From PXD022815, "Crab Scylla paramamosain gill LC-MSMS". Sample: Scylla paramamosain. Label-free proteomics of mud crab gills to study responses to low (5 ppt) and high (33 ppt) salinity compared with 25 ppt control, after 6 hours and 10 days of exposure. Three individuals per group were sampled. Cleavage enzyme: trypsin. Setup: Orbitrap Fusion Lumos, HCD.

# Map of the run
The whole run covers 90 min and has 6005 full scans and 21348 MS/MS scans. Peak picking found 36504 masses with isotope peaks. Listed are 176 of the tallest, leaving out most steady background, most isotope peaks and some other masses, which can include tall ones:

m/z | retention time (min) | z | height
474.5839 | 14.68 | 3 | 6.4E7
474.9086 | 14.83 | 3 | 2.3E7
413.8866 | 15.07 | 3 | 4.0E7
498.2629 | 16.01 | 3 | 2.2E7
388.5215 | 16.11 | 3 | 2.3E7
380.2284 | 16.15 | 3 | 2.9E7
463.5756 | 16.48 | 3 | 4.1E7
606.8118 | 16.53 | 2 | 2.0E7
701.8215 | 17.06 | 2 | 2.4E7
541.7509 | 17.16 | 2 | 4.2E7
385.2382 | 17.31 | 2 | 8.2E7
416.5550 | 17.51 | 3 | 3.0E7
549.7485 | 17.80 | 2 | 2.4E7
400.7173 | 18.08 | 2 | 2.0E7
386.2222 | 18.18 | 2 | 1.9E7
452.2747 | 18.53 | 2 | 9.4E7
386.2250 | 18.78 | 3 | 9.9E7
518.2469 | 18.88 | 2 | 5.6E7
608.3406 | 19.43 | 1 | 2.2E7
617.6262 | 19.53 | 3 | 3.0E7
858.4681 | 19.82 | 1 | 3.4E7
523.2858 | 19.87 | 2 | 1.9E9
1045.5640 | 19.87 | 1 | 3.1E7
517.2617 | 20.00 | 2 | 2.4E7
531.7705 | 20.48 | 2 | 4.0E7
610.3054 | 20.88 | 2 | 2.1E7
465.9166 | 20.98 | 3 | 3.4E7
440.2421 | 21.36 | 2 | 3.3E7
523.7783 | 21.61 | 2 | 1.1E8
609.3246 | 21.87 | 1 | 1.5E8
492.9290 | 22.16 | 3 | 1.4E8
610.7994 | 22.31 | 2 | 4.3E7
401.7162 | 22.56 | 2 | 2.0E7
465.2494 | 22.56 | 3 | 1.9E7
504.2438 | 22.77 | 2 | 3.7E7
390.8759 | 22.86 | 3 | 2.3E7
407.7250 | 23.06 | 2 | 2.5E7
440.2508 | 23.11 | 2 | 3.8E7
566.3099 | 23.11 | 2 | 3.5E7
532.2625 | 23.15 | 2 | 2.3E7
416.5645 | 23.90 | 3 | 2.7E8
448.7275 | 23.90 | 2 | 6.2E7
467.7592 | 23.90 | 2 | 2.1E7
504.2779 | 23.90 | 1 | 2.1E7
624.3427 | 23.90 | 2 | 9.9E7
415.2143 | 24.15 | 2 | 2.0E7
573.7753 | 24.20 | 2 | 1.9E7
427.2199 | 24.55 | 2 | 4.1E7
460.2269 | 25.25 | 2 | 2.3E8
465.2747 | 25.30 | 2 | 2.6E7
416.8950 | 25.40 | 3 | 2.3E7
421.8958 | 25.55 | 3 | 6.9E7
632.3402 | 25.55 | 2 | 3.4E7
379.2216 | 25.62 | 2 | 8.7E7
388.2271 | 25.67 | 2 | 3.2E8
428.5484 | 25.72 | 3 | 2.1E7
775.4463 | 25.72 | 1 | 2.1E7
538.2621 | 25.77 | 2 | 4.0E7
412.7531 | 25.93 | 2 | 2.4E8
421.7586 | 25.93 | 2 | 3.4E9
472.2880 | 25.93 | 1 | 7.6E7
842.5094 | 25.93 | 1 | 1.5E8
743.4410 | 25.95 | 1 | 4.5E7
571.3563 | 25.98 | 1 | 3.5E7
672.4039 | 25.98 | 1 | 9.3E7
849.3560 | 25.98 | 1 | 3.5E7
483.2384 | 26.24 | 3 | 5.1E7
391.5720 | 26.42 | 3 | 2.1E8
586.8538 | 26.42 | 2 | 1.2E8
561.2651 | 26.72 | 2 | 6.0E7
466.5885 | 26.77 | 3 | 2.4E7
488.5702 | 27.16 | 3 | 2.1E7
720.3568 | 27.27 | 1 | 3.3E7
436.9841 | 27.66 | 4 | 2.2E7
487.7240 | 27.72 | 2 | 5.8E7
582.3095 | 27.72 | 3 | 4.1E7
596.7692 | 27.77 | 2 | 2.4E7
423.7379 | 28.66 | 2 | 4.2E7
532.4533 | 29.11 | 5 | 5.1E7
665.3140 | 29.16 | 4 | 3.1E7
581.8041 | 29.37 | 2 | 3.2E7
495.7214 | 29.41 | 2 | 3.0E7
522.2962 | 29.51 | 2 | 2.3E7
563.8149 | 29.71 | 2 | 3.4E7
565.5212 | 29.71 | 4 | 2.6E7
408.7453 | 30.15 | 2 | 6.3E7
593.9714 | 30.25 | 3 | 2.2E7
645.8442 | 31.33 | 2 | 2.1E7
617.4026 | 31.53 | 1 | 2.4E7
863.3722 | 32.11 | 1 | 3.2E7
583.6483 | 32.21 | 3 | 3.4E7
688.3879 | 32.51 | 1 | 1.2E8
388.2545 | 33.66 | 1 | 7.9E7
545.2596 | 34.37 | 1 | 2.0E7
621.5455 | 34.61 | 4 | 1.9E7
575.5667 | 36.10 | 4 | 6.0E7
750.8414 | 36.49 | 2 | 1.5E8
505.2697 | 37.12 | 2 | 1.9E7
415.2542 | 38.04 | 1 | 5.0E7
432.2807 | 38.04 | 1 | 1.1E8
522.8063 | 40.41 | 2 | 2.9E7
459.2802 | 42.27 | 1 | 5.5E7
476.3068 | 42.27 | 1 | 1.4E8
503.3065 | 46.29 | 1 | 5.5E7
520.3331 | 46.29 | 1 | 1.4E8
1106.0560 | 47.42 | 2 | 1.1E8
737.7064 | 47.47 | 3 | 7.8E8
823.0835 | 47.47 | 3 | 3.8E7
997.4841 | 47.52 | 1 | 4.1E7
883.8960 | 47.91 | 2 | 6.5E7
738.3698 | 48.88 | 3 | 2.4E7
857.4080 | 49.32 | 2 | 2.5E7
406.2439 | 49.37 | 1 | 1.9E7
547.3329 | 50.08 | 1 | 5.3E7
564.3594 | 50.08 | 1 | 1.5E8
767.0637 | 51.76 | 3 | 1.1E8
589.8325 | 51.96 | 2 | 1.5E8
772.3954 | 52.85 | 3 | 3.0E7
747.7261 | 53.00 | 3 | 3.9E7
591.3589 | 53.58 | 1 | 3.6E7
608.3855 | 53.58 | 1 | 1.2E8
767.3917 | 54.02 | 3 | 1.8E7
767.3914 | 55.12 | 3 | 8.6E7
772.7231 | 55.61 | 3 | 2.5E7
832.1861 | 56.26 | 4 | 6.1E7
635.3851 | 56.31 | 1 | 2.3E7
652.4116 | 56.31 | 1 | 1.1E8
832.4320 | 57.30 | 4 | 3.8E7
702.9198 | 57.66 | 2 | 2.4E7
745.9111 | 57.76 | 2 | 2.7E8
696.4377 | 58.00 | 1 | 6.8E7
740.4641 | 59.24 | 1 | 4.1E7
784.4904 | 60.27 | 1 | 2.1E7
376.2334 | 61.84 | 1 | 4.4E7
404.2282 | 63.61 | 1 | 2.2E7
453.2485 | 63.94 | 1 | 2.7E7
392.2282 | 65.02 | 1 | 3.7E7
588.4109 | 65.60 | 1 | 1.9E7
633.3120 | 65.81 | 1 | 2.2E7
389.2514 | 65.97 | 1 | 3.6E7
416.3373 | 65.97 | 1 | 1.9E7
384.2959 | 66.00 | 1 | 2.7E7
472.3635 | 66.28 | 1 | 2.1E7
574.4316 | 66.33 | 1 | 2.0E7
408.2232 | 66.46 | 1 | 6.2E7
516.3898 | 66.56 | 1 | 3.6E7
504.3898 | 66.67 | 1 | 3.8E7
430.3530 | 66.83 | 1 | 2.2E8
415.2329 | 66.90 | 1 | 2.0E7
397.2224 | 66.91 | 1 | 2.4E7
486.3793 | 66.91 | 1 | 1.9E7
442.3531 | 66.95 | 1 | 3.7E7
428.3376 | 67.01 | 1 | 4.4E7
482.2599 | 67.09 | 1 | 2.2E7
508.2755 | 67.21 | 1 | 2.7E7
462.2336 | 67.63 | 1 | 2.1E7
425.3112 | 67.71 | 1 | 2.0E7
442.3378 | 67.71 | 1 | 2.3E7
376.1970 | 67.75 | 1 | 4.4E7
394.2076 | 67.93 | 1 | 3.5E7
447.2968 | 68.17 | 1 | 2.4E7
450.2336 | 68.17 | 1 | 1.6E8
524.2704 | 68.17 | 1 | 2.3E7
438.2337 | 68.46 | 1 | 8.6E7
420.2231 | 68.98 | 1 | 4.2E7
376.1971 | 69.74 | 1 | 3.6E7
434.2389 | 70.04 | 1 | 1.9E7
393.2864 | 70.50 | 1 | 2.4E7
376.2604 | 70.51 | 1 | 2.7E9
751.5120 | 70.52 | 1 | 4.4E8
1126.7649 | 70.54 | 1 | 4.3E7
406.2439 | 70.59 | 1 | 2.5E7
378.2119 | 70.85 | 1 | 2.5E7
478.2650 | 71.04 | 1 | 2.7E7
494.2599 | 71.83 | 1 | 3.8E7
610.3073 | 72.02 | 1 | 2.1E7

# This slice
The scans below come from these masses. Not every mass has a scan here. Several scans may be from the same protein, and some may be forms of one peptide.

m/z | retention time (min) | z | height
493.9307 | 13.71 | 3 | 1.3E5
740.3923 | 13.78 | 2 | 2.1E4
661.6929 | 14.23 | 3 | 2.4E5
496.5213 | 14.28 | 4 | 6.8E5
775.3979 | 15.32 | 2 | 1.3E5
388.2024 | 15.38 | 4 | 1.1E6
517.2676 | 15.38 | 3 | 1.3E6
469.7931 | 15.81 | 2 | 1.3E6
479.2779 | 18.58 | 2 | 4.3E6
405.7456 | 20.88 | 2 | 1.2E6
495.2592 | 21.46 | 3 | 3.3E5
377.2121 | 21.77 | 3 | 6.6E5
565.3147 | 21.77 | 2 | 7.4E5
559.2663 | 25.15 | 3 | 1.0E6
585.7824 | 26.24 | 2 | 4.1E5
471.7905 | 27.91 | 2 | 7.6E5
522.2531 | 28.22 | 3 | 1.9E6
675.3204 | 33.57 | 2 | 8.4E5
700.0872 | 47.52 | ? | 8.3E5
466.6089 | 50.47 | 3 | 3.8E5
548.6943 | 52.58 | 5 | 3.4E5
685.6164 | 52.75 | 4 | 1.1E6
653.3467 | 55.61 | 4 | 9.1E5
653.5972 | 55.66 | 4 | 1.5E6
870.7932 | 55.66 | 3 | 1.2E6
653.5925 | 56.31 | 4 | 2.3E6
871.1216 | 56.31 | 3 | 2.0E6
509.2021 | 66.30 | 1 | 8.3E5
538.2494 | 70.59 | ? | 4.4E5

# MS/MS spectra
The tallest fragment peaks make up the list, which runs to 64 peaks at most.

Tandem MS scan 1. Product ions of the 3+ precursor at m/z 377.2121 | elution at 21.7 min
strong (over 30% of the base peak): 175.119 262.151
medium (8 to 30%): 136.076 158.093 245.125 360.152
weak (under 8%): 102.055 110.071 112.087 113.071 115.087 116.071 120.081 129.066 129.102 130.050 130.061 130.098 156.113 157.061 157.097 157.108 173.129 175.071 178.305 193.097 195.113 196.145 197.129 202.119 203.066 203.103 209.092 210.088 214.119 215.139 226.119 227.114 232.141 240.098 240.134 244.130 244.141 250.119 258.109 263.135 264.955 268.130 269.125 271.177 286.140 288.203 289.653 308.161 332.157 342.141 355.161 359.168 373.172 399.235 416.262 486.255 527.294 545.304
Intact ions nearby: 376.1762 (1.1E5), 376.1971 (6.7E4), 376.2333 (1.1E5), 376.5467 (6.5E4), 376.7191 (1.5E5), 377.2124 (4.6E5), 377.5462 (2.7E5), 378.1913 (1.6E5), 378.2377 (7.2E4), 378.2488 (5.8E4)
Proposed sequence: DKEIVEQLR
Estimated confidence: very high, 99%
Source protein: AAA+ ATPase domain-containing protein (O3P69_001483, A0AAW0UXR1)
Annotation: 102.055 = imm E, 112.087 = imm R-NH3, 157.108 = y1-H2O, 158.093 = y1-NH3, 175.119 = y1, 226.119 = b2-H2O, 244.130 = b2, 271.177 = y2-NH3, 288.203 = y2, 355.161 = b3-H2O, 373.172 = b3, 399.235 = y3-NH3, 416.262 = y3, 486.255 = b4, 527.294 = y4-H2O, 545.304 = y4

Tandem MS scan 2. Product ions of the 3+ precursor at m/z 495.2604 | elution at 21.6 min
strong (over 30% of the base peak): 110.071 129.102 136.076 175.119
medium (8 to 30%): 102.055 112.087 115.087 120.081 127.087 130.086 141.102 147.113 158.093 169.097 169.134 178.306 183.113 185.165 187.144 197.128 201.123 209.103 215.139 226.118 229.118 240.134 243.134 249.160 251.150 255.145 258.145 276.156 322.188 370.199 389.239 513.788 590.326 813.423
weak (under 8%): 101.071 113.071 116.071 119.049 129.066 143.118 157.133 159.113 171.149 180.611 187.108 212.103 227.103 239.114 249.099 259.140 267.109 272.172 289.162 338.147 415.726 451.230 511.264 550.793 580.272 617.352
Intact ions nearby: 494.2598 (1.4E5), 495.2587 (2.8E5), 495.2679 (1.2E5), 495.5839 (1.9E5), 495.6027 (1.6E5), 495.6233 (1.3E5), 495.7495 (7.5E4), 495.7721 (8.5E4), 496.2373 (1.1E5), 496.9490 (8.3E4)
Proposed sequence: IAHEETSVEVIEK
Estimated confidence: very high, 99%
Source protein: PPM-type phosphatase domain-containing protein (O3P69_003117, A0AAW0UJC7)
Annotation: 102.055 = imm E, 110.071 = imm H, 129.102 = y1-H2O, 130.086 = y1-NH3, 147.113 = y1, 157.133 = a2, 226.118 = b4²⁺, 258.145 = y2-H2O, 276.156 = y2, 322.188 = b3, 338.147 = internal AHE, 389.239 = y3, 451.230 = b4, 580.272 = b5, 617.352 = y5

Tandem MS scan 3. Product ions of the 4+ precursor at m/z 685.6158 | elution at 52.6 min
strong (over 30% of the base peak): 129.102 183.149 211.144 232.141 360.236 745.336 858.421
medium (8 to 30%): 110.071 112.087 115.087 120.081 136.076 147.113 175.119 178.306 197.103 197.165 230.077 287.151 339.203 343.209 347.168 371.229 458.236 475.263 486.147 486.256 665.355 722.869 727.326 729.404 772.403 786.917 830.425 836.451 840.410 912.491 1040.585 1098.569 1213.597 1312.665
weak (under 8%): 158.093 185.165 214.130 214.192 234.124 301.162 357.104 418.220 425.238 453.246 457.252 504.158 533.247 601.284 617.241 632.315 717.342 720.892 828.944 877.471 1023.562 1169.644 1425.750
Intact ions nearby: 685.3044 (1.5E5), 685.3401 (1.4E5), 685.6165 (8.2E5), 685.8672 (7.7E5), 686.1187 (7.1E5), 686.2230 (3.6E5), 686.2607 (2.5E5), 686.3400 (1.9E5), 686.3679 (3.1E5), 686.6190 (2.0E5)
Proposed sequence: KLEDDSGLPLVDNFRPLQNLN[Deamidated]GRK
Estimated confidence: very high, 99%
Source protein: Carbonic anhydrase (O3P69_006338, A0AAW0U2T6)
Annotation: 112.087 = imm R-NH3, 120.081 = imm F, 129.102 = y1-H2O, 147.113 = y1, 214.192 = a2, 339.203 = internal PLQ, 343.209 = y3-NH3, 360.236 = y3, 371.229 = b3, 418.220 = internal NFR, 425.238 = internal PLVD, 453.246 = internal PLQN, 457.252 = y4-H2O, 458.236 = y4-NH3, 475.263 = y4, 486.256 = b4, 533.247 = internal DNFR, 601.284 = b5, 717.342 = a7, 720.892 = y12-NH3²⁺, 727.326 = b7-H2O, 729.404 = y12²⁺, 745.336 = b7, 786.917 = y13²⁺, 830.425 = a8, 836.451 = y14²⁺, 840.410 = b8-H2O, 858.421 = b8, 1023.562 = y9-NH3, 1040.585 = y9

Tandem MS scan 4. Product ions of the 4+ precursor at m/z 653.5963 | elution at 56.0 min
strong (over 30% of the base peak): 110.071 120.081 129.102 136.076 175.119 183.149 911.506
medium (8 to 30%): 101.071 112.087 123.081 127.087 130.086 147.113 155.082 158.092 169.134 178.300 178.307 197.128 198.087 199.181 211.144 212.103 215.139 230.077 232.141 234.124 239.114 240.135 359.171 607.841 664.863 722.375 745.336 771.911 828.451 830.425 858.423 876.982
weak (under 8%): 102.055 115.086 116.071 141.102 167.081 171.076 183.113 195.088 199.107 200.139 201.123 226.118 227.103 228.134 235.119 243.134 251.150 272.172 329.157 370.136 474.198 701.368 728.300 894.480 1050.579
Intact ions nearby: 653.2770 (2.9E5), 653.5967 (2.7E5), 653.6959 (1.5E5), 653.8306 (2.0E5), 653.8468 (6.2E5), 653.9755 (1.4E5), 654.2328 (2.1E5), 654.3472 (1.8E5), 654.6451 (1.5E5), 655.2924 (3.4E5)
Proposed sequence: KLEDDSGLPLVDNFRPLQNLNGR via the M+1 peak
Estimated confidence: very high, 99%
Source protein: Carbonic anhydrase (O3P69_006338, A0AAW0U2T6)
Annotation: 101.071 = imm Q, 102.055 = imm E, 112.087 = imm R-NH3, 120.081 = imm F, 158.092 = y1-NH3, 175.119 = y1, 232.141 = y2, 235.119 = b4-NH3²⁺, 329.157 = y3-NH3, 607.841 = y10²⁺, 664.863 = y11²⁺, 701.368 = y6, 722.375 = y12²⁺, 745.336 = b7, 771.911 = y13²⁺, 828.451 = y14²⁺, 830.425 = a8, 858.423 = b8, 876.982 = y15²⁺, 894.480 = y8-NH3, 911.506 = y8, 1050.579 = y9-NH3

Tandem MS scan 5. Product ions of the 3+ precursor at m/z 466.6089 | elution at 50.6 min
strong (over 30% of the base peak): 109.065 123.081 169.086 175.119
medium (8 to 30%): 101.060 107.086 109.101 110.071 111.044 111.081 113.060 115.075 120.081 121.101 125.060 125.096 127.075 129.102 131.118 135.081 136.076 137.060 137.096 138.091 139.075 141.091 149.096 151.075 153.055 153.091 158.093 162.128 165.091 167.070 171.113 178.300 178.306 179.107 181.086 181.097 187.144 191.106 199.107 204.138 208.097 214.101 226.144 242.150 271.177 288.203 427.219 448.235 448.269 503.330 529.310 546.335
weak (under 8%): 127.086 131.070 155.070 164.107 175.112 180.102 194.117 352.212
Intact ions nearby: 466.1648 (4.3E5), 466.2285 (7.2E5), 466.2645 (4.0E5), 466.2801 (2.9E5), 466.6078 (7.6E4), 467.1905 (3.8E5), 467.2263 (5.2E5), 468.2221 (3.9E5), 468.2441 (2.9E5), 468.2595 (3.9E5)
Proposed sequence: LQPTIDALSK[Carbamyl]IR
Estimated confidence: low, 40%
Could also be: something else [low, 60%]
Source protein: Carbonic anhydrase (O3P69_006338, A0AAW0U2T6), if the peptide is right
Annotation: 158.093 = y1-NH3, 175.119 = y1, 242.150 = b2, 271.177 = y2-NH3, 288.203 = y2, 529.310 = y4-NH3, 546.335 = y4

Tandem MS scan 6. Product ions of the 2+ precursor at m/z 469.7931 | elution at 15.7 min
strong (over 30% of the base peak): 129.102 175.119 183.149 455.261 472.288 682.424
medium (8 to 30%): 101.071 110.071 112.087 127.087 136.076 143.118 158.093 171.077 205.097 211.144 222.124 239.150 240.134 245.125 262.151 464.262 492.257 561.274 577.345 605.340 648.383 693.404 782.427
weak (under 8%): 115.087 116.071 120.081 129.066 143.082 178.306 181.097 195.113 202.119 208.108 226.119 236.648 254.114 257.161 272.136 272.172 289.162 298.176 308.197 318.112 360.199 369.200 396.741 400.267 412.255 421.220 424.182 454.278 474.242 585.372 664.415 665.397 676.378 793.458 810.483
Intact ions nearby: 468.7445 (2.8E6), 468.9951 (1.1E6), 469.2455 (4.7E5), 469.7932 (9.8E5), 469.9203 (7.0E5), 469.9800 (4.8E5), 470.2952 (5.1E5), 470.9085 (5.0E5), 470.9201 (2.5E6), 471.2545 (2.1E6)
Proposed sequence: KQPIPISR
Estimated confidence: very high, 99%
Source protein: Carbonic anhydrase (O3P69_006338, A0AAW0U2T6)
Annotation: 101.071 = imm Q, 112.087 = imm R-NH3, 158.093 = y1-NH3, 175.119 = y1, 183.149 = internal PI-CO, 211.144 = internal PI, 226.119 = internal QP, 236.648 = y4²⁺, 239.150 = b2-H2O, 240.134 = b2-NH3, 245.125 = y2-NH3, 257.161 = b2, 262.151 = y2, 298.176 = internal PIS, 308.197 = internal PIP, 396.741 = y7-H2O²⁺, 454.278 = y4-H2O, 455.261 = y4-NH3, 472.288 = y4, 585.372 = y5, 664.415 = y6-H2O, 665.397 = y6-NH3, 682.424 = y6, 793.458 = y7-NH3, 810.483 = y7

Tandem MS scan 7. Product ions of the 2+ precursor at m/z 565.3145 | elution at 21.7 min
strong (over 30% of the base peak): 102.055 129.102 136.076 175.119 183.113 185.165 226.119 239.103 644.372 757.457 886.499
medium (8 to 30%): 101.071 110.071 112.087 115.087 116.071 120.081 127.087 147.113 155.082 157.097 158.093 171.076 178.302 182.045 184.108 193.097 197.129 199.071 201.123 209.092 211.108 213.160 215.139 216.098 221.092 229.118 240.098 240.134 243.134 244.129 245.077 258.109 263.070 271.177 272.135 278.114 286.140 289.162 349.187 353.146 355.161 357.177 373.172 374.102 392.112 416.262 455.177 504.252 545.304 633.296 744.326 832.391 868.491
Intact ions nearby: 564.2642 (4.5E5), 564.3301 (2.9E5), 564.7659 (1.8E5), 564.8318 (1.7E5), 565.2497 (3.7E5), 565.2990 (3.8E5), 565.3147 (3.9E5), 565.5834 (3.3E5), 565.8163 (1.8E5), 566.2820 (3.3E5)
The same neutral mass as scan 1, at another charge and at about the same time. The peaks in common include that scan's b2, b3, y1, y3 and y4.
Proposed sequence: DKEIVEQLR
Estimated confidence: very high, 99%
Source protein: AAA+ ATPase domain-containing protein (O3P69_001483, A0AAW0UXR1)
Annotation: 101.071 = imm Q, 102.055 = imm E, 112.087 = imm R-NH3, 158.093 = y1-NH3, 175.119 = y1, 226.119 = b2-H2O, 244.129 = b2, 271.177 = y2-NH3, 355.161 = b3-H2O, 357.177 = internal VEQ, 373.172 = b3, 416.262 = y3, 545.304 = y4, 644.372 = y5, 757.457 = y6, 868.491 = y7-H2O, 886.499 = y7

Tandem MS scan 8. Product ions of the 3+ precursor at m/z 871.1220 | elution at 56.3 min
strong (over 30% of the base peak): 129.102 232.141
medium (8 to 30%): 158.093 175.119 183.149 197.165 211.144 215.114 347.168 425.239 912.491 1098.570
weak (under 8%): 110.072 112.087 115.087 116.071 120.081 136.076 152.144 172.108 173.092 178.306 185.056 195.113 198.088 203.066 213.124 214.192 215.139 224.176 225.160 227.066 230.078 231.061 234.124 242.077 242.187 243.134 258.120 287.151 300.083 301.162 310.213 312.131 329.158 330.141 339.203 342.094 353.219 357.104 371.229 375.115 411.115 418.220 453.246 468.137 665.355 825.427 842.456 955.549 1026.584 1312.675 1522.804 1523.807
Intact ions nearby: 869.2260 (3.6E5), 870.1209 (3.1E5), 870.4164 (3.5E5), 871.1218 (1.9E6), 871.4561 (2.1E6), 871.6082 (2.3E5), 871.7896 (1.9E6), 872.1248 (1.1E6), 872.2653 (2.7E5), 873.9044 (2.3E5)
Compared with scan 3, the neutral mass is about 128.09 Da lighter. Recurring here: scan 3's b3. Moved by the same mass, divided by the ion's charge: that scan's y3 to 232.141 (y2 here), y4 to 347.168 (y3 here), y9 to 912.491 (y8 here), y12²⁺ to 665.355 (y11²⁺ here).
Proposed sequence: KLEDDSGLPLVDNFRPLQNLN[Deamidated]GR
Estimated confidence: high, 90%
Source protein: Carbonic anhydrase (O3P69_006338, A0AAW0U2T6)
Annotation: 112.087 = imm R-NH3, 120.081 = imm F, 158.093 = y1-NH3, 175.119 = y1, 183.149 = internal LP-CO, 185.056 = internal DS-H2O, 203.066 = internal DS, 211.144 = internal LP, 214.192 = a2, 215.114 = y2-NH3, 215.139 = internal LE-CO, 224.176 = b2-H2O, 225.160 = b2-NH3, 230.078 = internal DN, 231.061 = internal DD, 232.141 = y2, 242.187 = b2, 243.134 = internal LE, 310.213 = internal PLV, 329.158 = y3-H2O, 330.141 = y3-NH3, 339.203 = internal PLQ, 347.168 = y3, 353.219 = b3-H2O, 371.229 = b3, 375.115 = internal DDSG, 418.220 = internal NFR, 425.239 = internal PLVD, 453.246 = internal PLQN, 665.355 = y11²⁺, 912.491 = y8, 1312.675 = y11-NH3

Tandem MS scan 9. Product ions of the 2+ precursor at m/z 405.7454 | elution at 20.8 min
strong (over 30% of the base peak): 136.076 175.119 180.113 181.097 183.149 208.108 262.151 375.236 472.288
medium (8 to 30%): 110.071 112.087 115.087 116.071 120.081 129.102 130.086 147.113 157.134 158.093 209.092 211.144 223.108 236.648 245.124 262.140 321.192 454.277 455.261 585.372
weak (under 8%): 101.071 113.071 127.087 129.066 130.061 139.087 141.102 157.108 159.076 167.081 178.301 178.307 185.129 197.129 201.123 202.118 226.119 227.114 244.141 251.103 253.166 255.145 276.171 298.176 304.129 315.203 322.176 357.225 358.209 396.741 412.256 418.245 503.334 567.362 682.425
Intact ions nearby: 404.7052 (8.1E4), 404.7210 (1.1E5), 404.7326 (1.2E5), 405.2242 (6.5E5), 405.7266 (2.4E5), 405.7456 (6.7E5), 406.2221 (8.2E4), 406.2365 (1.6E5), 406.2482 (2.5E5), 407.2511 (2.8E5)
Against scan 6, this peptide measures about 128.10 Da lighter. Shared peaks include scan 6's y1, y2, y4, y4²⁺, y5 and y6.
Proposed sequence: QPIPISR
Estimated confidence: very high, 99%
Source protein: Carbonic anhydrase (O3P69_006338, A0AAW0U2T6)
Annotation: 101.071 = a1, 112.087 = imm R-NH3, 157.108 = y1-H2O, 158.093 = y1-NH3, 175.119 = y1, 183.149 = internal PI-CO, 201.123 = internal IS, 208.108 = b2-H2O, 209.092 = b2-NH3, 211.144 = internal PI, 226.119 = b2, 236.648 = y4²⁺, 244.141 = y2-H2O, 245.124 = y2-NH3, 262.151 = y2, 298.176 = internal PIS, 321.192 = b3-H2O, 322.176 = b3-NH3, 357.225 = y3-H2O, 358.209 = y3-NH3, 375.236 = y3, 396.741 = parent-H2O²⁺, 418.245 = b4-H2O, 454.277 = y4-H2O, 455.261 = y4-NH3, 472.288 = y4, 567.362 = y5-H2O, 585.372 = y5, 682.425 = y6

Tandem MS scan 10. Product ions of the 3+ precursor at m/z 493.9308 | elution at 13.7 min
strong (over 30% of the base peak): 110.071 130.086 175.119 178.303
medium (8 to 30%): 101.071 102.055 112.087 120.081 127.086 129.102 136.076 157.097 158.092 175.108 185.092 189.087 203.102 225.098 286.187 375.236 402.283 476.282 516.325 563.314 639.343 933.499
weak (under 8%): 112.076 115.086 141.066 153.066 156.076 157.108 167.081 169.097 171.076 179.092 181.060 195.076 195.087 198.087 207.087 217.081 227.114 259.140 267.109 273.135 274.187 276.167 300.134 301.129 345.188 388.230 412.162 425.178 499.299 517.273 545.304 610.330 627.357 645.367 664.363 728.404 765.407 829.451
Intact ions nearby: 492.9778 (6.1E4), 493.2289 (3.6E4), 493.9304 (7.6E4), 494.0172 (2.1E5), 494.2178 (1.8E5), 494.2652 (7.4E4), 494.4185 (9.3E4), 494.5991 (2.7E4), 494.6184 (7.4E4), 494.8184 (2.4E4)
Proposed sequence: TTTSRPATTSTVTR
Estimated confidence: very high, 99%
Source protein: PPM-type phosphatase domain-containing protein (O3P69_003117, A0AAW0UJC7)
Annotation: 112.087 = imm R-NH3, 157.108 = y1-H2O, 158.092 = y1-NH3, 175.108 = a2, 175.119 = y1, 185.092 = b2-H2O, 203.102 = b2, 259.140 = y2-NH3, 276.167 = y2, 345.188 = internal TSR, 375.236 = y3, 476.282 = y4, 545.304 = y10²⁺, 563.314 = y5, 639.343 = y12²⁺, 664.363 = y6, 765.407 = y7, 933.499 = y9

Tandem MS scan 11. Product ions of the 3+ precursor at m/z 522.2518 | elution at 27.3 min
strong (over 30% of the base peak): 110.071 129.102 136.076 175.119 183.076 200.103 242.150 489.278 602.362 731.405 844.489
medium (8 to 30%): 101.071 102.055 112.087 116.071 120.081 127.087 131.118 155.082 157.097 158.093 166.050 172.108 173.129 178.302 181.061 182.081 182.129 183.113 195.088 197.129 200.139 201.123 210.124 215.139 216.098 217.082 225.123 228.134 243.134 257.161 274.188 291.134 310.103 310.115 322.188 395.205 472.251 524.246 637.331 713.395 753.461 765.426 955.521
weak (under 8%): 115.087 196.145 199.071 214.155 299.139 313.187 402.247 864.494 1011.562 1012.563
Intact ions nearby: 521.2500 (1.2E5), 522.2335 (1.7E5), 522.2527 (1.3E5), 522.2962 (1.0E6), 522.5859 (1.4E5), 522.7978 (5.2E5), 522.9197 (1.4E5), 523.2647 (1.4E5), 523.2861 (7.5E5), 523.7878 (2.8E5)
Proposed sequence: DEDGHFVKLEYGR
Estimated confidence: very high, 99%
Source protein: AAA+ ATPase domain-containing protein (O3P69_001483, A0AAW0UXR1)
Annotation: 102.055 = imm E, 110.071 = imm H, 112.087 = imm R-NH3, 120.081 = imm F, 136.076 = imm Y, 158.093 = y1-NH3, 175.119 = y1, 217.082 = a2, 310.115 = internal DGH, 395.205 = y3, 524.246 = y4, 637.331 = y5, 765.426 = y6, 864.494 = y7, 1011.562 = y8, 1012.563 = y8 iso1

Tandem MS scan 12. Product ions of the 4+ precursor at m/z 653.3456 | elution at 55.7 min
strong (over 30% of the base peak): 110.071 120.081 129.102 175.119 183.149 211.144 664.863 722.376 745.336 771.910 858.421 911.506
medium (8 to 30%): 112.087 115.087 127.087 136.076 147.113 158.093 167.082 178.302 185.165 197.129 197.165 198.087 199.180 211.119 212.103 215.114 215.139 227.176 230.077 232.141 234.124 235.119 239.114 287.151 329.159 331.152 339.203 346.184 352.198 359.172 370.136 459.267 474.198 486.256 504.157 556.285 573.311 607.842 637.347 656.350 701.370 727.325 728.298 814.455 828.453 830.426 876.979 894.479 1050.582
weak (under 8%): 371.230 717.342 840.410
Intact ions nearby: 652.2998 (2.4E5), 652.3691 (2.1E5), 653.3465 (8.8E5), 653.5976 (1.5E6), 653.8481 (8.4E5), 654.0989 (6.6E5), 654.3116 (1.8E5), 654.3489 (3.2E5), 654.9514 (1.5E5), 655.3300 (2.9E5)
Relative to scan 8, this peptide measures about 0.99 Da lighter. The peaks in common include that scan's b3, y1 and y2. Moved by the same mass, divided by the ion's charge: scan 8's y3 to 346.184, y8 to 911.506, y11²⁺ to 664.863.
Proposed sequence: KLEDDSGLPLVDNFRPLQNLNGR
Estimated confidence: very high, 99%
Source protein: Carbonic anhydrase (O3P69_006338, A0AAW0U2T6)
Annotation: 112.087 = imm R-NH3, 120.081 = imm F, 158.093 = y1-NH3, 175.119 = y1, 183.149 = internal LP-CO, 211.144 = internal LP, 215.114 = y2-NH3, 230.077 = internal DN, 232.141 = y2, 235.119 = b4-NH3²⁺, 329.159 = y3-NH3, 339.203 = internal PLQ, 346.184 = y3, 371.230 = b3, 459.267 = y4, 486.256 = b4, 556.285 = y5-NH3, 573.311 = y5, 607.842 = y10²⁺, 656.350 = y11-NH3²⁺, 664.863 = y11²⁺, 701.370 = y6, 717.342 = a7, 722.376 = y12²⁺, 727.325 = b7-H2O, 745.336 = b7, 771.910 = y13²⁺, 814.455 = y7, 828.453 = y14²⁺, 830.426 = a8, 840.410 = b8-H2O, 858.421 = b8, 876.979 = y15²⁺, 894.479 = y8-NH3, 911.506 = y8, 1050.582 = y9-NH3

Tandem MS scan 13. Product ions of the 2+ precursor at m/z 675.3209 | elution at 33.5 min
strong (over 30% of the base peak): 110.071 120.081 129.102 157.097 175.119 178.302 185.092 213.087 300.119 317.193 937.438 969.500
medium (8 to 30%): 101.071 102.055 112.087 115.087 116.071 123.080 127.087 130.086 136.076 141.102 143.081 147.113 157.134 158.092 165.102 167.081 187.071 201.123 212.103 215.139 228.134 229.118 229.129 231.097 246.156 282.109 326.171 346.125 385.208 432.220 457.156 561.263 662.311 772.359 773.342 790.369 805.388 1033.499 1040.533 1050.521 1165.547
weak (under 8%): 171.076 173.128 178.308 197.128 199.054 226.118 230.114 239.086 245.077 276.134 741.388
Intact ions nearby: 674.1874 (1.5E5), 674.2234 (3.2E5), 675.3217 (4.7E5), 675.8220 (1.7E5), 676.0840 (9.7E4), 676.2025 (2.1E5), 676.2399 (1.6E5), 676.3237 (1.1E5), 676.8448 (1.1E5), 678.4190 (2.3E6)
Proposed sequence: SPDLFQTEDAAR
Estimated confidence: very high, 99%
Source protein: PPM-type phosphatase domain-containing protein (O3P69_003117, A0AAW0UJC7)
Annotation: 101.071 = imm Q, 102.055 = imm E, 112.087 = imm R-NH3, 115.087 = internal AA-CO, 120.081 = imm F, 143.081 = internal AA, 157.097 = a2, 158.092 = y1-NH3, 167.081 = b2-H2O, 175.119 = y1, 185.092 = b2, 187.071 = internal DA, 201.123 = internal DL-CO, 212.103 = internal QT-H2O, 213.087 = internal PD, 229.118 = internal DL, 229.129 = y2-NH3, 230.114 = internal QT, 231.097 = internal TE, 245.077 = internal ED, 246.156 = y2, 276.134 = internal FQ, 282.109 = b3-H2O, 300.119 = b3, 317.193 = y3, 326.171 = internal PDL, 346.125 = internal TED, 432.220 = y4, 561.263 = y5, 662.311 = y6, 772.359 = b7-NH3, 773.342 = y7-NH3, 790.369 = y7, 937.438 = y8, 1033.499 = y9-NH3, 1050.521 = y9, 1165.547 = y10

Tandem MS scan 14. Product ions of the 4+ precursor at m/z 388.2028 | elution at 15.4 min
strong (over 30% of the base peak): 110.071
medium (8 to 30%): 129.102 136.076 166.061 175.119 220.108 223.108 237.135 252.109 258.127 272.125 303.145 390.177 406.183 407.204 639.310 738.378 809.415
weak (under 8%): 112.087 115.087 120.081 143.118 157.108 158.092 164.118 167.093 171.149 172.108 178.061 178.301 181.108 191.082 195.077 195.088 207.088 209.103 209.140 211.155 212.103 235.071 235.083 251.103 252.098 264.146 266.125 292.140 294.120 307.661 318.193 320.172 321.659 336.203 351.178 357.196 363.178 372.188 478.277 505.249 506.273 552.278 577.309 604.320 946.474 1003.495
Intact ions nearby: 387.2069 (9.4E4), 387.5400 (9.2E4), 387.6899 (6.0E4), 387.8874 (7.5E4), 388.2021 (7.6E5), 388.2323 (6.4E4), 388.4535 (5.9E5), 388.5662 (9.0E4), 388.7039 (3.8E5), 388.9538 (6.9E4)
Proposed sequence: VVHNPGHAVSYRVD
Estimated confidence: high, 95%
Source protein: Cuticle protein 6 (O3P69_007025, A0AAW0V197)
Annotation: 110.071 = imm H, 112.087 = imm R-NH3, 136.076 = imm Y, 171.149 = a2, 266.125 = internal GHA, 292.140 = internal PGH, 318.193 = b3-H2O, 336.203 = b3, 351.178 = internal VHN, 363.178 = internal PGHA, 372.188 = y3-NH3, 406.183 = internal HNPG, 407.204 = internal SYR, 506.273 = internal VSYR, 552.278 = y4, 604.320 = b6, 639.310 = y5, 738.378 = y6, 809.415 = y7, 946.474 = y8, 1003.495 = y9

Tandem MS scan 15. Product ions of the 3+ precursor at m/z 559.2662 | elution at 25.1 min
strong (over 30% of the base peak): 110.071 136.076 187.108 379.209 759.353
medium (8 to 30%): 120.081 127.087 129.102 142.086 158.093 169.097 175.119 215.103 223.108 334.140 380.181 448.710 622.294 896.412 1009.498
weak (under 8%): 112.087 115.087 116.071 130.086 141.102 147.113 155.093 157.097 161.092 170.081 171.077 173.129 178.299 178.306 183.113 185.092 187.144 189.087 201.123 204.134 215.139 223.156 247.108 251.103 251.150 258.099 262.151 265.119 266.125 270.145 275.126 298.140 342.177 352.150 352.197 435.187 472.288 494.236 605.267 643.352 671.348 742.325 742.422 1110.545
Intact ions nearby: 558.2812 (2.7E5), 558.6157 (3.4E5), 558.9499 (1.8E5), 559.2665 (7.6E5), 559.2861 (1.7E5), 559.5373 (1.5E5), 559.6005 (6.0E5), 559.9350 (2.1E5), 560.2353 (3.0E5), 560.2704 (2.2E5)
Proposed sequence: DVTSYTLHHQDGFR
Estimated confidence: very high, 99%
Source protein: AAA+ ATPase domain-containing protein (O3P69_001483, A0AAW0UXR1)
Annotation: 110.071 = imm H, 112.087 = imm R-NH3, 120.081 = imm F, 136.076 = imm Y, 158.093 = y1-NH3, 161.092 = internal TS-CO, 171.077 = internal TS-H2O, 173.129 = internal VT-CO, 175.119 = y1, 183.113 = internal VT-H2O, 187.108 = a2, 187.144 = internal TL-CO, 189.087 = internal TS, 201.123 = internal VT, 215.103 = b2, 215.139 = internal TL, 223.108 = internal SY-CO, 223.156 = internal LH-CO, 247.108 = internal YT-H2O, 251.103 = internal SY, 251.150 = internal LH, 265.119 = internal YT, 266.125 = internal HQ, 275.126 = internal HH, 298.140 = b3-H2O, 334.140 = internal TSY-H2O, 352.150 = internal TSY, 352.197 = internal TLH, 379.209 = y3, 380.181 = y6²⁺, 448.710 = y7²⁺, 494.236 = y4, 605.267 = y5-NH3, 622.294 = y5, 742.325 = y6-NH3, 759.353 = y6, 896.412 = y7, 1009.498 = y8, 1110.545 = y9

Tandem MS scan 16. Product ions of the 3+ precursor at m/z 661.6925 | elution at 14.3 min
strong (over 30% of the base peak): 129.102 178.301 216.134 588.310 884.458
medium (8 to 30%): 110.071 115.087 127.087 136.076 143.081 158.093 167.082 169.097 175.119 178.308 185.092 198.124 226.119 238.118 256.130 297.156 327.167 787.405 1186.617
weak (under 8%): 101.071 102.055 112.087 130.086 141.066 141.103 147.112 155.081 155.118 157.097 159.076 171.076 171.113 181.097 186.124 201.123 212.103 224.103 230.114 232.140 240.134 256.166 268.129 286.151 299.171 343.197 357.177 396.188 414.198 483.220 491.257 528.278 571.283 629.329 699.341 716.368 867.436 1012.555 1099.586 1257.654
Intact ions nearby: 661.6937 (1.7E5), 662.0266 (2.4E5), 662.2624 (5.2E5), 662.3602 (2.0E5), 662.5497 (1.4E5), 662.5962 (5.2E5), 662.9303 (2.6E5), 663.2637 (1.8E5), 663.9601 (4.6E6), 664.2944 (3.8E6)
Proposed sequence: AALSKPSAASSKPAQPSTAGR
Estimated confidence: very high, 99%
Source protein: PPM-type phosphatase domain-containing protein (O3P69_003117, A0AAW0UJC7)
Annotation: 101.071 = imm Q, 112.087 = imm R-NH3, 115.087 = a2, 143.081 = b2, 158.093 = y1-NH3, 175.119 = y1, 212.103 = internal SAA-H2O, 230.114 = internal SAA, 232.140 = y2, 238.118 = internal PSA-H2O, 256.130 = internal PSA, 256.166 = b3, 286.151 = y3-NH3, 297.156 = internal PAQ, 327.167 = internal PSAA, 343.197 = b4, 357.177 = internal PSTA, 414.198 = internal QPST, 491.257 = y5, 571.283 = y6-NH3, 588.310 = y6, 629.329 = y13²⁺, 699.341 = y7-NH3, 716.368 = y7, 787.405 = y8, 867.436 = y9-NH3, 884.458 = y9, 1012.555 = y10, 1099.586 = y11, 1186.617 = y12, 1257.654 = y13

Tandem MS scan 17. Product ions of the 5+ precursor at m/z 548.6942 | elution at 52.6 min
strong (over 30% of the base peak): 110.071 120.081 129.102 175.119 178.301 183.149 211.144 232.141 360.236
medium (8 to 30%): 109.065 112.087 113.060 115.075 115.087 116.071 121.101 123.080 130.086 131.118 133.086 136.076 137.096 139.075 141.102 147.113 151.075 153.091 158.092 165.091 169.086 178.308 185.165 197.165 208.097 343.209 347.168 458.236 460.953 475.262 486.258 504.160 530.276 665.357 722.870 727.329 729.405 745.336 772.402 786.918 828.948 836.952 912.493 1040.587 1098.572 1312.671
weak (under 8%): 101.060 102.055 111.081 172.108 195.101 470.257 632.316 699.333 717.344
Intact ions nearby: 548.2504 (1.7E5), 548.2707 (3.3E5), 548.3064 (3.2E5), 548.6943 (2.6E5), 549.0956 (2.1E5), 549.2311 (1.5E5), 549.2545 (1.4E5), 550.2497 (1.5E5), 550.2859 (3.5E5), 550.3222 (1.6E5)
The same neutral mass as scan 3, in a different charge state and at about the same time. The peaks in common include scan 3's b4, b7, y1, y3, y4, y9, y12²⁺ and y13²⁺.
Proposed sequence: KLEDDSGLPLVDNFRPLQNLN[Deamidated]GRK
Estimated confidence: high, 90%
Source protein: Carbonic anhydrase (O3P69_006338, A0AAW0U2T6)
Annotation: 102.055 = imm E, 112.087 = imm R-NH3, 120.081 = imm F, 129.102 = y1-H2O, 130.086 = y1-NH3, 147.113 = y1, 172.108 = y3-NH3²⁺, 343.209 = y3-NH3, 360.236 = y3, 458.236 = y4-NH3, 475.262 = y4, 486.258 = b4, 717.344 = a7, 727.329 = b7-H2O, 729.405 = y12²⁺, 745.336 = b7, 786.918 = y13²⁺, 1040.587 = y9

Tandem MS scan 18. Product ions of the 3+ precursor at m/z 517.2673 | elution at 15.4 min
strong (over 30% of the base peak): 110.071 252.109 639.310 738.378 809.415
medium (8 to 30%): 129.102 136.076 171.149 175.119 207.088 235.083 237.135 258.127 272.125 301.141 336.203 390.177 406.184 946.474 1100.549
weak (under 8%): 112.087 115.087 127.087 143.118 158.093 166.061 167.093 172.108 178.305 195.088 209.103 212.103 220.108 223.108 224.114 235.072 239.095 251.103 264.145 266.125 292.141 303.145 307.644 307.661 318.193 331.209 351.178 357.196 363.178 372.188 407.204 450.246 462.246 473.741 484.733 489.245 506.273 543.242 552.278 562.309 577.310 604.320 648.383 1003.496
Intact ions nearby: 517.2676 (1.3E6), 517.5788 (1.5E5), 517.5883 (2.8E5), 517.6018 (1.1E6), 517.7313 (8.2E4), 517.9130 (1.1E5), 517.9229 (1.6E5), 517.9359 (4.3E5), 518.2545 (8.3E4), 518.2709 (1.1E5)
The same neutral mass as scan 14, in a different charge state and at about the same time. Shared peaks include scan 14's b3, b6, y4, y5, y6, y7, y8 and y9.
Proposed sequence: VVHNPGHAVSYRVD
Estimated confidence: very high, 99%
Source protein: Cuticle protein 6 (O3P69_007025, A0AAW0V197)
Annotation: 110.071 = imm H, 112.087 = imm R-NH3, 136.076 = imm Y, 167.093 = internal GH-CO, 171.149 = a2, 195.088 = internal GH, 209.103 = internal HA, 212.103 = internal NP, 223.108 = internal SY-CO, 224.114 = internal HN-CO, 237.135 = internal VH, 251.103 = internal SY, 252.109 = internal HN, 266.125 = internal GHA, 292.141 = internal PGH, 318.193 = b3-H2O, 336.203 = b3, 351.178 = internal VHN, 363.178 = internal PGHA, 372.188 = y3-NH3, 406.184 = internal HNPG, 407.204 = internal SYR, 450.246 = b4, 462.246 = internal PGHAV, 473.741 = y8²⁺, 506.273 = internal VSYR, 552.278 = y4, 604.320 = b6, 639.310 = y5, 738.378 = y6, 809.415 = y7, 946.474 = y8, 1003.496 = y9, 1100.549 = y10

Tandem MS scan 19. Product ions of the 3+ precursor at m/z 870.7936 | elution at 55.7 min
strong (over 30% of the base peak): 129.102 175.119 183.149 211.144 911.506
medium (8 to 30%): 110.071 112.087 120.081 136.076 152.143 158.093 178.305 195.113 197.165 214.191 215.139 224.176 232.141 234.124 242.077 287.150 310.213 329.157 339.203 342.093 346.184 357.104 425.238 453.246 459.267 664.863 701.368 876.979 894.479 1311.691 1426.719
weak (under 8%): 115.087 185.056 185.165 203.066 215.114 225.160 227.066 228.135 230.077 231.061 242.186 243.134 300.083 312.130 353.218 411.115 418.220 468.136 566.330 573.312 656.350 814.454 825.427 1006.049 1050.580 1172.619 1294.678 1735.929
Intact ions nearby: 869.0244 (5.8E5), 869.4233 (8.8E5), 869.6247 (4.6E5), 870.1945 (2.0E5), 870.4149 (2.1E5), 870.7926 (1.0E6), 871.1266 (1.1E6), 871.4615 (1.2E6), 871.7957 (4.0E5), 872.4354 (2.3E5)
The same neutral mass as scan 12, in a different charge state and at about the same time. Shared peaks include that scan's y3, y4, y5, y6, y7, y8, y11²⁺ and y15²⁺.
Proposed sequence: KLEDDSGLPLVDNFRPLQNLNGR
Estimated confidence: very high, 99%
Source protein: Carbonic anhydrase (O3P69_006338, A0AAW0U2T6)
Annotation: 112.087 = imm R-NH3, 120.081 = imm F, 158.093 = y1-NH3, 175.119 = y1, 214.191 = a2, 215.114 = y2-NH3, 224.176 = b2-H2O, 225.160 = b2-NH3, 232.141 = y2, 242.186 = b2, 310.213 = internal PLV, 329.157 = y3-NH3, 339.203 = internal PLQ, 346.184 = y3, 353.218 = b3-H2O, 418.220 = internal NFR, 425.238 = internal PLVD, 453.246 = internal PLQN, 459.267 = y4, 566.330 = internal PLQNL, 573.312 = y5, 656.350 = y11-NH3²⁺, 664.863 = y11²⁺, 701.368 = y6, 814.454 = y7, 876.979 = y15²⁺, 894.479 = y8-NH3, 911.506 = y8, 1050.580 = y9-NH3, 1311.691 = y11-NH3, 1426.719 = y12-NH3, 1735.929 = y15-NH3

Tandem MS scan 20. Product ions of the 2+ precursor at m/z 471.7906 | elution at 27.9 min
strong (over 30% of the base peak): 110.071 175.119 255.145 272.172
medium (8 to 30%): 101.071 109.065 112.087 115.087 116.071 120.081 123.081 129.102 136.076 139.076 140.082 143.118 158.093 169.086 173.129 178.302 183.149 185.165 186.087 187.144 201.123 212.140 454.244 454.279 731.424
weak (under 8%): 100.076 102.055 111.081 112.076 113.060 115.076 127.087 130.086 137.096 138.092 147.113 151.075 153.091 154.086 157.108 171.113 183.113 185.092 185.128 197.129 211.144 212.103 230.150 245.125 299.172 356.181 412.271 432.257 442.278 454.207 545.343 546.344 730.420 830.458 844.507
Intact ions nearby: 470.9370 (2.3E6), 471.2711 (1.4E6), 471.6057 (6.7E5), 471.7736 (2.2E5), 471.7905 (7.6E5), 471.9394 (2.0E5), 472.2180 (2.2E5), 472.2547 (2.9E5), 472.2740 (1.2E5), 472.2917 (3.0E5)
Proposed sequence: VLGQLAVSR
Estimated confidence: very high, 98%
Source protein: PPM-type phosphatase domain-containing protein (O3P69_003117, A0AAW0UJC7)
Annotation: 101.071 = imm Q, 112.087 = imm R-NH3, 157.108 = y1-H2O, 158.093 = y1-NH3, 175.119 = y1, 185.165 = a2, 245.125 = y2-NH3, 432.257 = y4, 545.343 = y5, 730.420 = y7

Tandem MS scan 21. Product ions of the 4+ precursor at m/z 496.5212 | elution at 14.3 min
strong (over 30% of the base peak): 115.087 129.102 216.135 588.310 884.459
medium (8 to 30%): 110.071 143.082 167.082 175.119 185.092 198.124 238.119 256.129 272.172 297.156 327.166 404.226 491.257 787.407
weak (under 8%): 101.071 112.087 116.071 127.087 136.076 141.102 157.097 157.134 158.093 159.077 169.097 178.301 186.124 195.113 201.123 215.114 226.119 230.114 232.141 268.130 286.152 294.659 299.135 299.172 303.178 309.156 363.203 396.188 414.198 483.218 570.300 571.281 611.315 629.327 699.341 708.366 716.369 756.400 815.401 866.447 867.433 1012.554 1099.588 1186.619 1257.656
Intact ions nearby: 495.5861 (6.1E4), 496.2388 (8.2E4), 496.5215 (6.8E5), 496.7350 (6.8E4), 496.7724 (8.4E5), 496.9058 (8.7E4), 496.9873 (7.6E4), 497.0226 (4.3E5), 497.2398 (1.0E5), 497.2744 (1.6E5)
The same neutral mass as scan 16, at another charge and at about the same time. Recurring here: scan 16's y7, y8, y9, y10, y11, y12, y13 and y13²⁺.
Proposed sequence: AALSKPSAASSKPAQPSTAGR
Estimated confidence: very high, 99%
Source protein: PPM-type phosphatase domain-containing protein (O3P69_003117, A0AAW0UJC7)
Annotation: 101.071 = imm Q, 112.087 = imm R-NH3, 115.087 = a2, 141.102 = internal PA-CO, 143.082 = b2, 157.097 = internal PS-CO, 158.093 = y1-NH3, 159.077 = internal SA, 167.082 = internal PS-H2O, 169.097 = internal PA, 175.119 = y1, 185.092 = internal PS, 198.124 = internal QP-CO, 201.123 = internal LS, 215.114 = y2-NH3, 216.135 = internal SK, 226.119 = internal QP, 230.114 = internal SAA, 232.141 = y2, 238.119 = internal PSA-H2O, 256.129 = internal PSA, 286.152 = y3-NH3, 294.659 = y6²⁺, 297.156 = internal PAQ, 303.178 = y3, 327.166 = internal PSAA, 404.226 = y4, 414.198 = internal QPST, 491.257 = y5, 570.300 = y6-H2O, 571.281 = y6-NH3, 588.310 = y6, 629.327 = y13²⁺, 699.341 = y7-NH3, 708.366 = y15²⁺, 716.369 = y7, 787.407 = y8, 866.447 = y9-H2O, 867.433 = y9-NH3, 884.459 = y9, 1012.554 = y10, 1099.588 = y11, 1186.619 = y12, 1257.656 = y13

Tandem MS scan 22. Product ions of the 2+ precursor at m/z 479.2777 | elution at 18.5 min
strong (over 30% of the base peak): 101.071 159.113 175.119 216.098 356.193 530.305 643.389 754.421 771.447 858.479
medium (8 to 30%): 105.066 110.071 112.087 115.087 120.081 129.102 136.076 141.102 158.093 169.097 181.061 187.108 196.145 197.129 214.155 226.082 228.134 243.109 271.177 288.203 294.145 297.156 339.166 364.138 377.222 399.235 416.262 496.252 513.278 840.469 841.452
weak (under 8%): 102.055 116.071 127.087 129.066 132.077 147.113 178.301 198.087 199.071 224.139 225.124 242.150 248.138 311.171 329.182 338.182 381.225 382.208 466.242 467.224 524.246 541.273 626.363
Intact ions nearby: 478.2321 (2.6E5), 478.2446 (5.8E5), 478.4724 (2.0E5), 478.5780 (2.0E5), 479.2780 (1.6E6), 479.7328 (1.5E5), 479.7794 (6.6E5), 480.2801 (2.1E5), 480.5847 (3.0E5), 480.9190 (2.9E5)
Proposed sequence: VSQLNQIR
Estimated confidence: very high, 99%
Source protein: AAA+ ATPase domain-containing protein (O3P69_001483, A0AAW0UXR1)
Annotation: 101.071 = imm Q, 112.087 = imm R-NH3, 158.093 = y1-NH3, 159.113 = a2, 169.097 = b2-H2O, 175.119 = y1, 187.108 = b2, 198.087 = internal SQ-H2O, 214.155 = internal QL-CO, 216.098 = internal SQ, 228.134 = internal LN, 242.150 = internal QL, 243.109 = internal NQ, 271.177 = y2-NH3, 288.203 = y2, 297.156 = b3-H2O, 311.171 = internal SQL-H2O, 329.182 = internal SQL, 356.193 = internal QLN, 399.235 = y3-NH3, 416.262 = y3, 513.278 = y4-NH3, 530.305 = y4, 626.363 = y5-NH3, 643.389 = y5, 754.421 = y6-NH3, 771.447 = y6, 840.469 = y7-H2O, 841.452 = y7-NH3, 858.479 = y7

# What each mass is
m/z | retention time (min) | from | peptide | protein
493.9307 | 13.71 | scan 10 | TTTSRPATTSTVTR | PPM-type phosphatase domain-containing protein (A0AAW0UJC7)
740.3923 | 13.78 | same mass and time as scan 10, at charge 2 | TTTSRPATTSTVTR | PPM-type phosphatase domain-containing protein (A0AAW0UJC7)
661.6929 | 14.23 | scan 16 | AALSKPSAASSKPAQPSTAGR | PPM-type phosphatase domain-containing protein (A0AAW0UJC7)
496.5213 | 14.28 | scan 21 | AALSKPSAASSKPAQPSTAGR | PPM-type phosphatase domain-containing protein (A0AAW0UJC7)
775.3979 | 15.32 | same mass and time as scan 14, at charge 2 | VVHNPGHAVSYRVD | Cuticle protein 6 (A0AAW0V197)
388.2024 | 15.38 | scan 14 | VVHNPGHAVSYRVD | Cuticle protein 6 (A0AAW0V197)
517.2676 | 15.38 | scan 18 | VVHNPGHAVSYRVD | Cuticle protein 6 (A0AAW0V197)
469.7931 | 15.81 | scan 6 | KQPIPISR | Carbonic anhydrase (A0AAW0U2T6)
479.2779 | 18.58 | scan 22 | VSQLNQIR | AAA+ ATPase domain-containing protein (A0AAW0UXR1)
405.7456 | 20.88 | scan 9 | QPIPISR | Carbonic anhydrase (A0AAW0U2T6)
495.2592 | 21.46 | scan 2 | IAHEETSVEVIEK | PPM-type phosphatase domain-containing protein (A0AAW0UJC7)
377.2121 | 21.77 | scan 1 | DKEIVEQLR | AAA+ ATPase domain-containing protein (A0AAW0UXR1)
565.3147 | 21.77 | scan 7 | DKEIVEQLR | AAA+ ATPase domain-containing protein (A0AAW0UXR1)
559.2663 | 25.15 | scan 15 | DVTSYTLHHQDGFR | AAA+ ATPase domain-containing protein (A0AAW0UXR1)
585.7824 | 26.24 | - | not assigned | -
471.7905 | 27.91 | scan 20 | VLGQLAVSR | PPM-type phosphatase domain-containing protein (A0AAW0UJC7)
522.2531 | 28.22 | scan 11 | DEDGHFVKLEYGR | AAA+ ATPase domain-containing protein (A0AAW0UXR1)
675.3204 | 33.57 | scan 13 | SPDLFQTEDAAR | PPM-type phosphatase domain-containing protein (A0AAW0UJC7)
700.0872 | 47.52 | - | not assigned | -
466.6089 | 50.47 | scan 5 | LQPTIDALSK[Carbamyl]IR (only a guess) | Carbonic anhydrase (A0AAW0U2T6), if the peptide is right
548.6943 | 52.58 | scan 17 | KLEDDSGLPLVDNFRPLQNLN[Deamidated]GRK | Carbonic anhydrase (A0AAW0U2T6)
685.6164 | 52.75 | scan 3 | KLEDDSGLPLVDNFRPLQNLN[Deamidated]GRK | Carbonic anhydrase (A0AAW0U2T6)
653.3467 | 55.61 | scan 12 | KLEDDSGLPLVDNFRPLQNLNGR | Carbonic anhydrase (A0AAW0U2T6)
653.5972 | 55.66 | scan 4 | KLEDDSGLPLVDNFRPLQNLNGR via the M+1 peak | Carbonic anhydrase (A0AAW0U2T6)
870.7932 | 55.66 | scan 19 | KLEDDSGLPLVDNFRPLQNLNGR | Carbonic anhydrase (A0AAW0U2T6)
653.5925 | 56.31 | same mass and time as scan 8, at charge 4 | KLEDDSGLPLVDNFRPLQNLN[Deamidated]GR | Carbonic anhydrase (A0AAW0U2T6)
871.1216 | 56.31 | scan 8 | KLEDDSGLPLVDNFRPLQNLN[Deamidated]GR | Carbonic anhydrase (A0AAW0U2T6)
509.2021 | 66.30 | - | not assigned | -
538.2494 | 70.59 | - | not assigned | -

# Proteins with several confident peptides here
- Scans 1, 7, 11, 15 and 22: 4 peptides of AAA+ ATPase domain-containing protein (O3P69_001483, A0AAW0UXR1). These scans cover residues 167-180, 202-210, 618-630 and 1232-1239 of its 1266 residues.
- Scans 2, 10, 13, 16, 20 and 21: 5 peptides of PPM-type phosphatase domain-containing protein (O3P69_003117, A0AAW0UJC7). These scans cover residues 297-305, 634-645, 1365-1385, 1422-1435 and 1563-1575 of its 1604 residues.
- Scans 3, 4, 6, 8, 9, 12, 17 and 19: 4 peptides of Carbonic anhydrase (O3P69_006338, A0AAW0U2T6). These scans cover residues 663-670 and 678-701 of its 725 residues. Scan 5 may belong here too.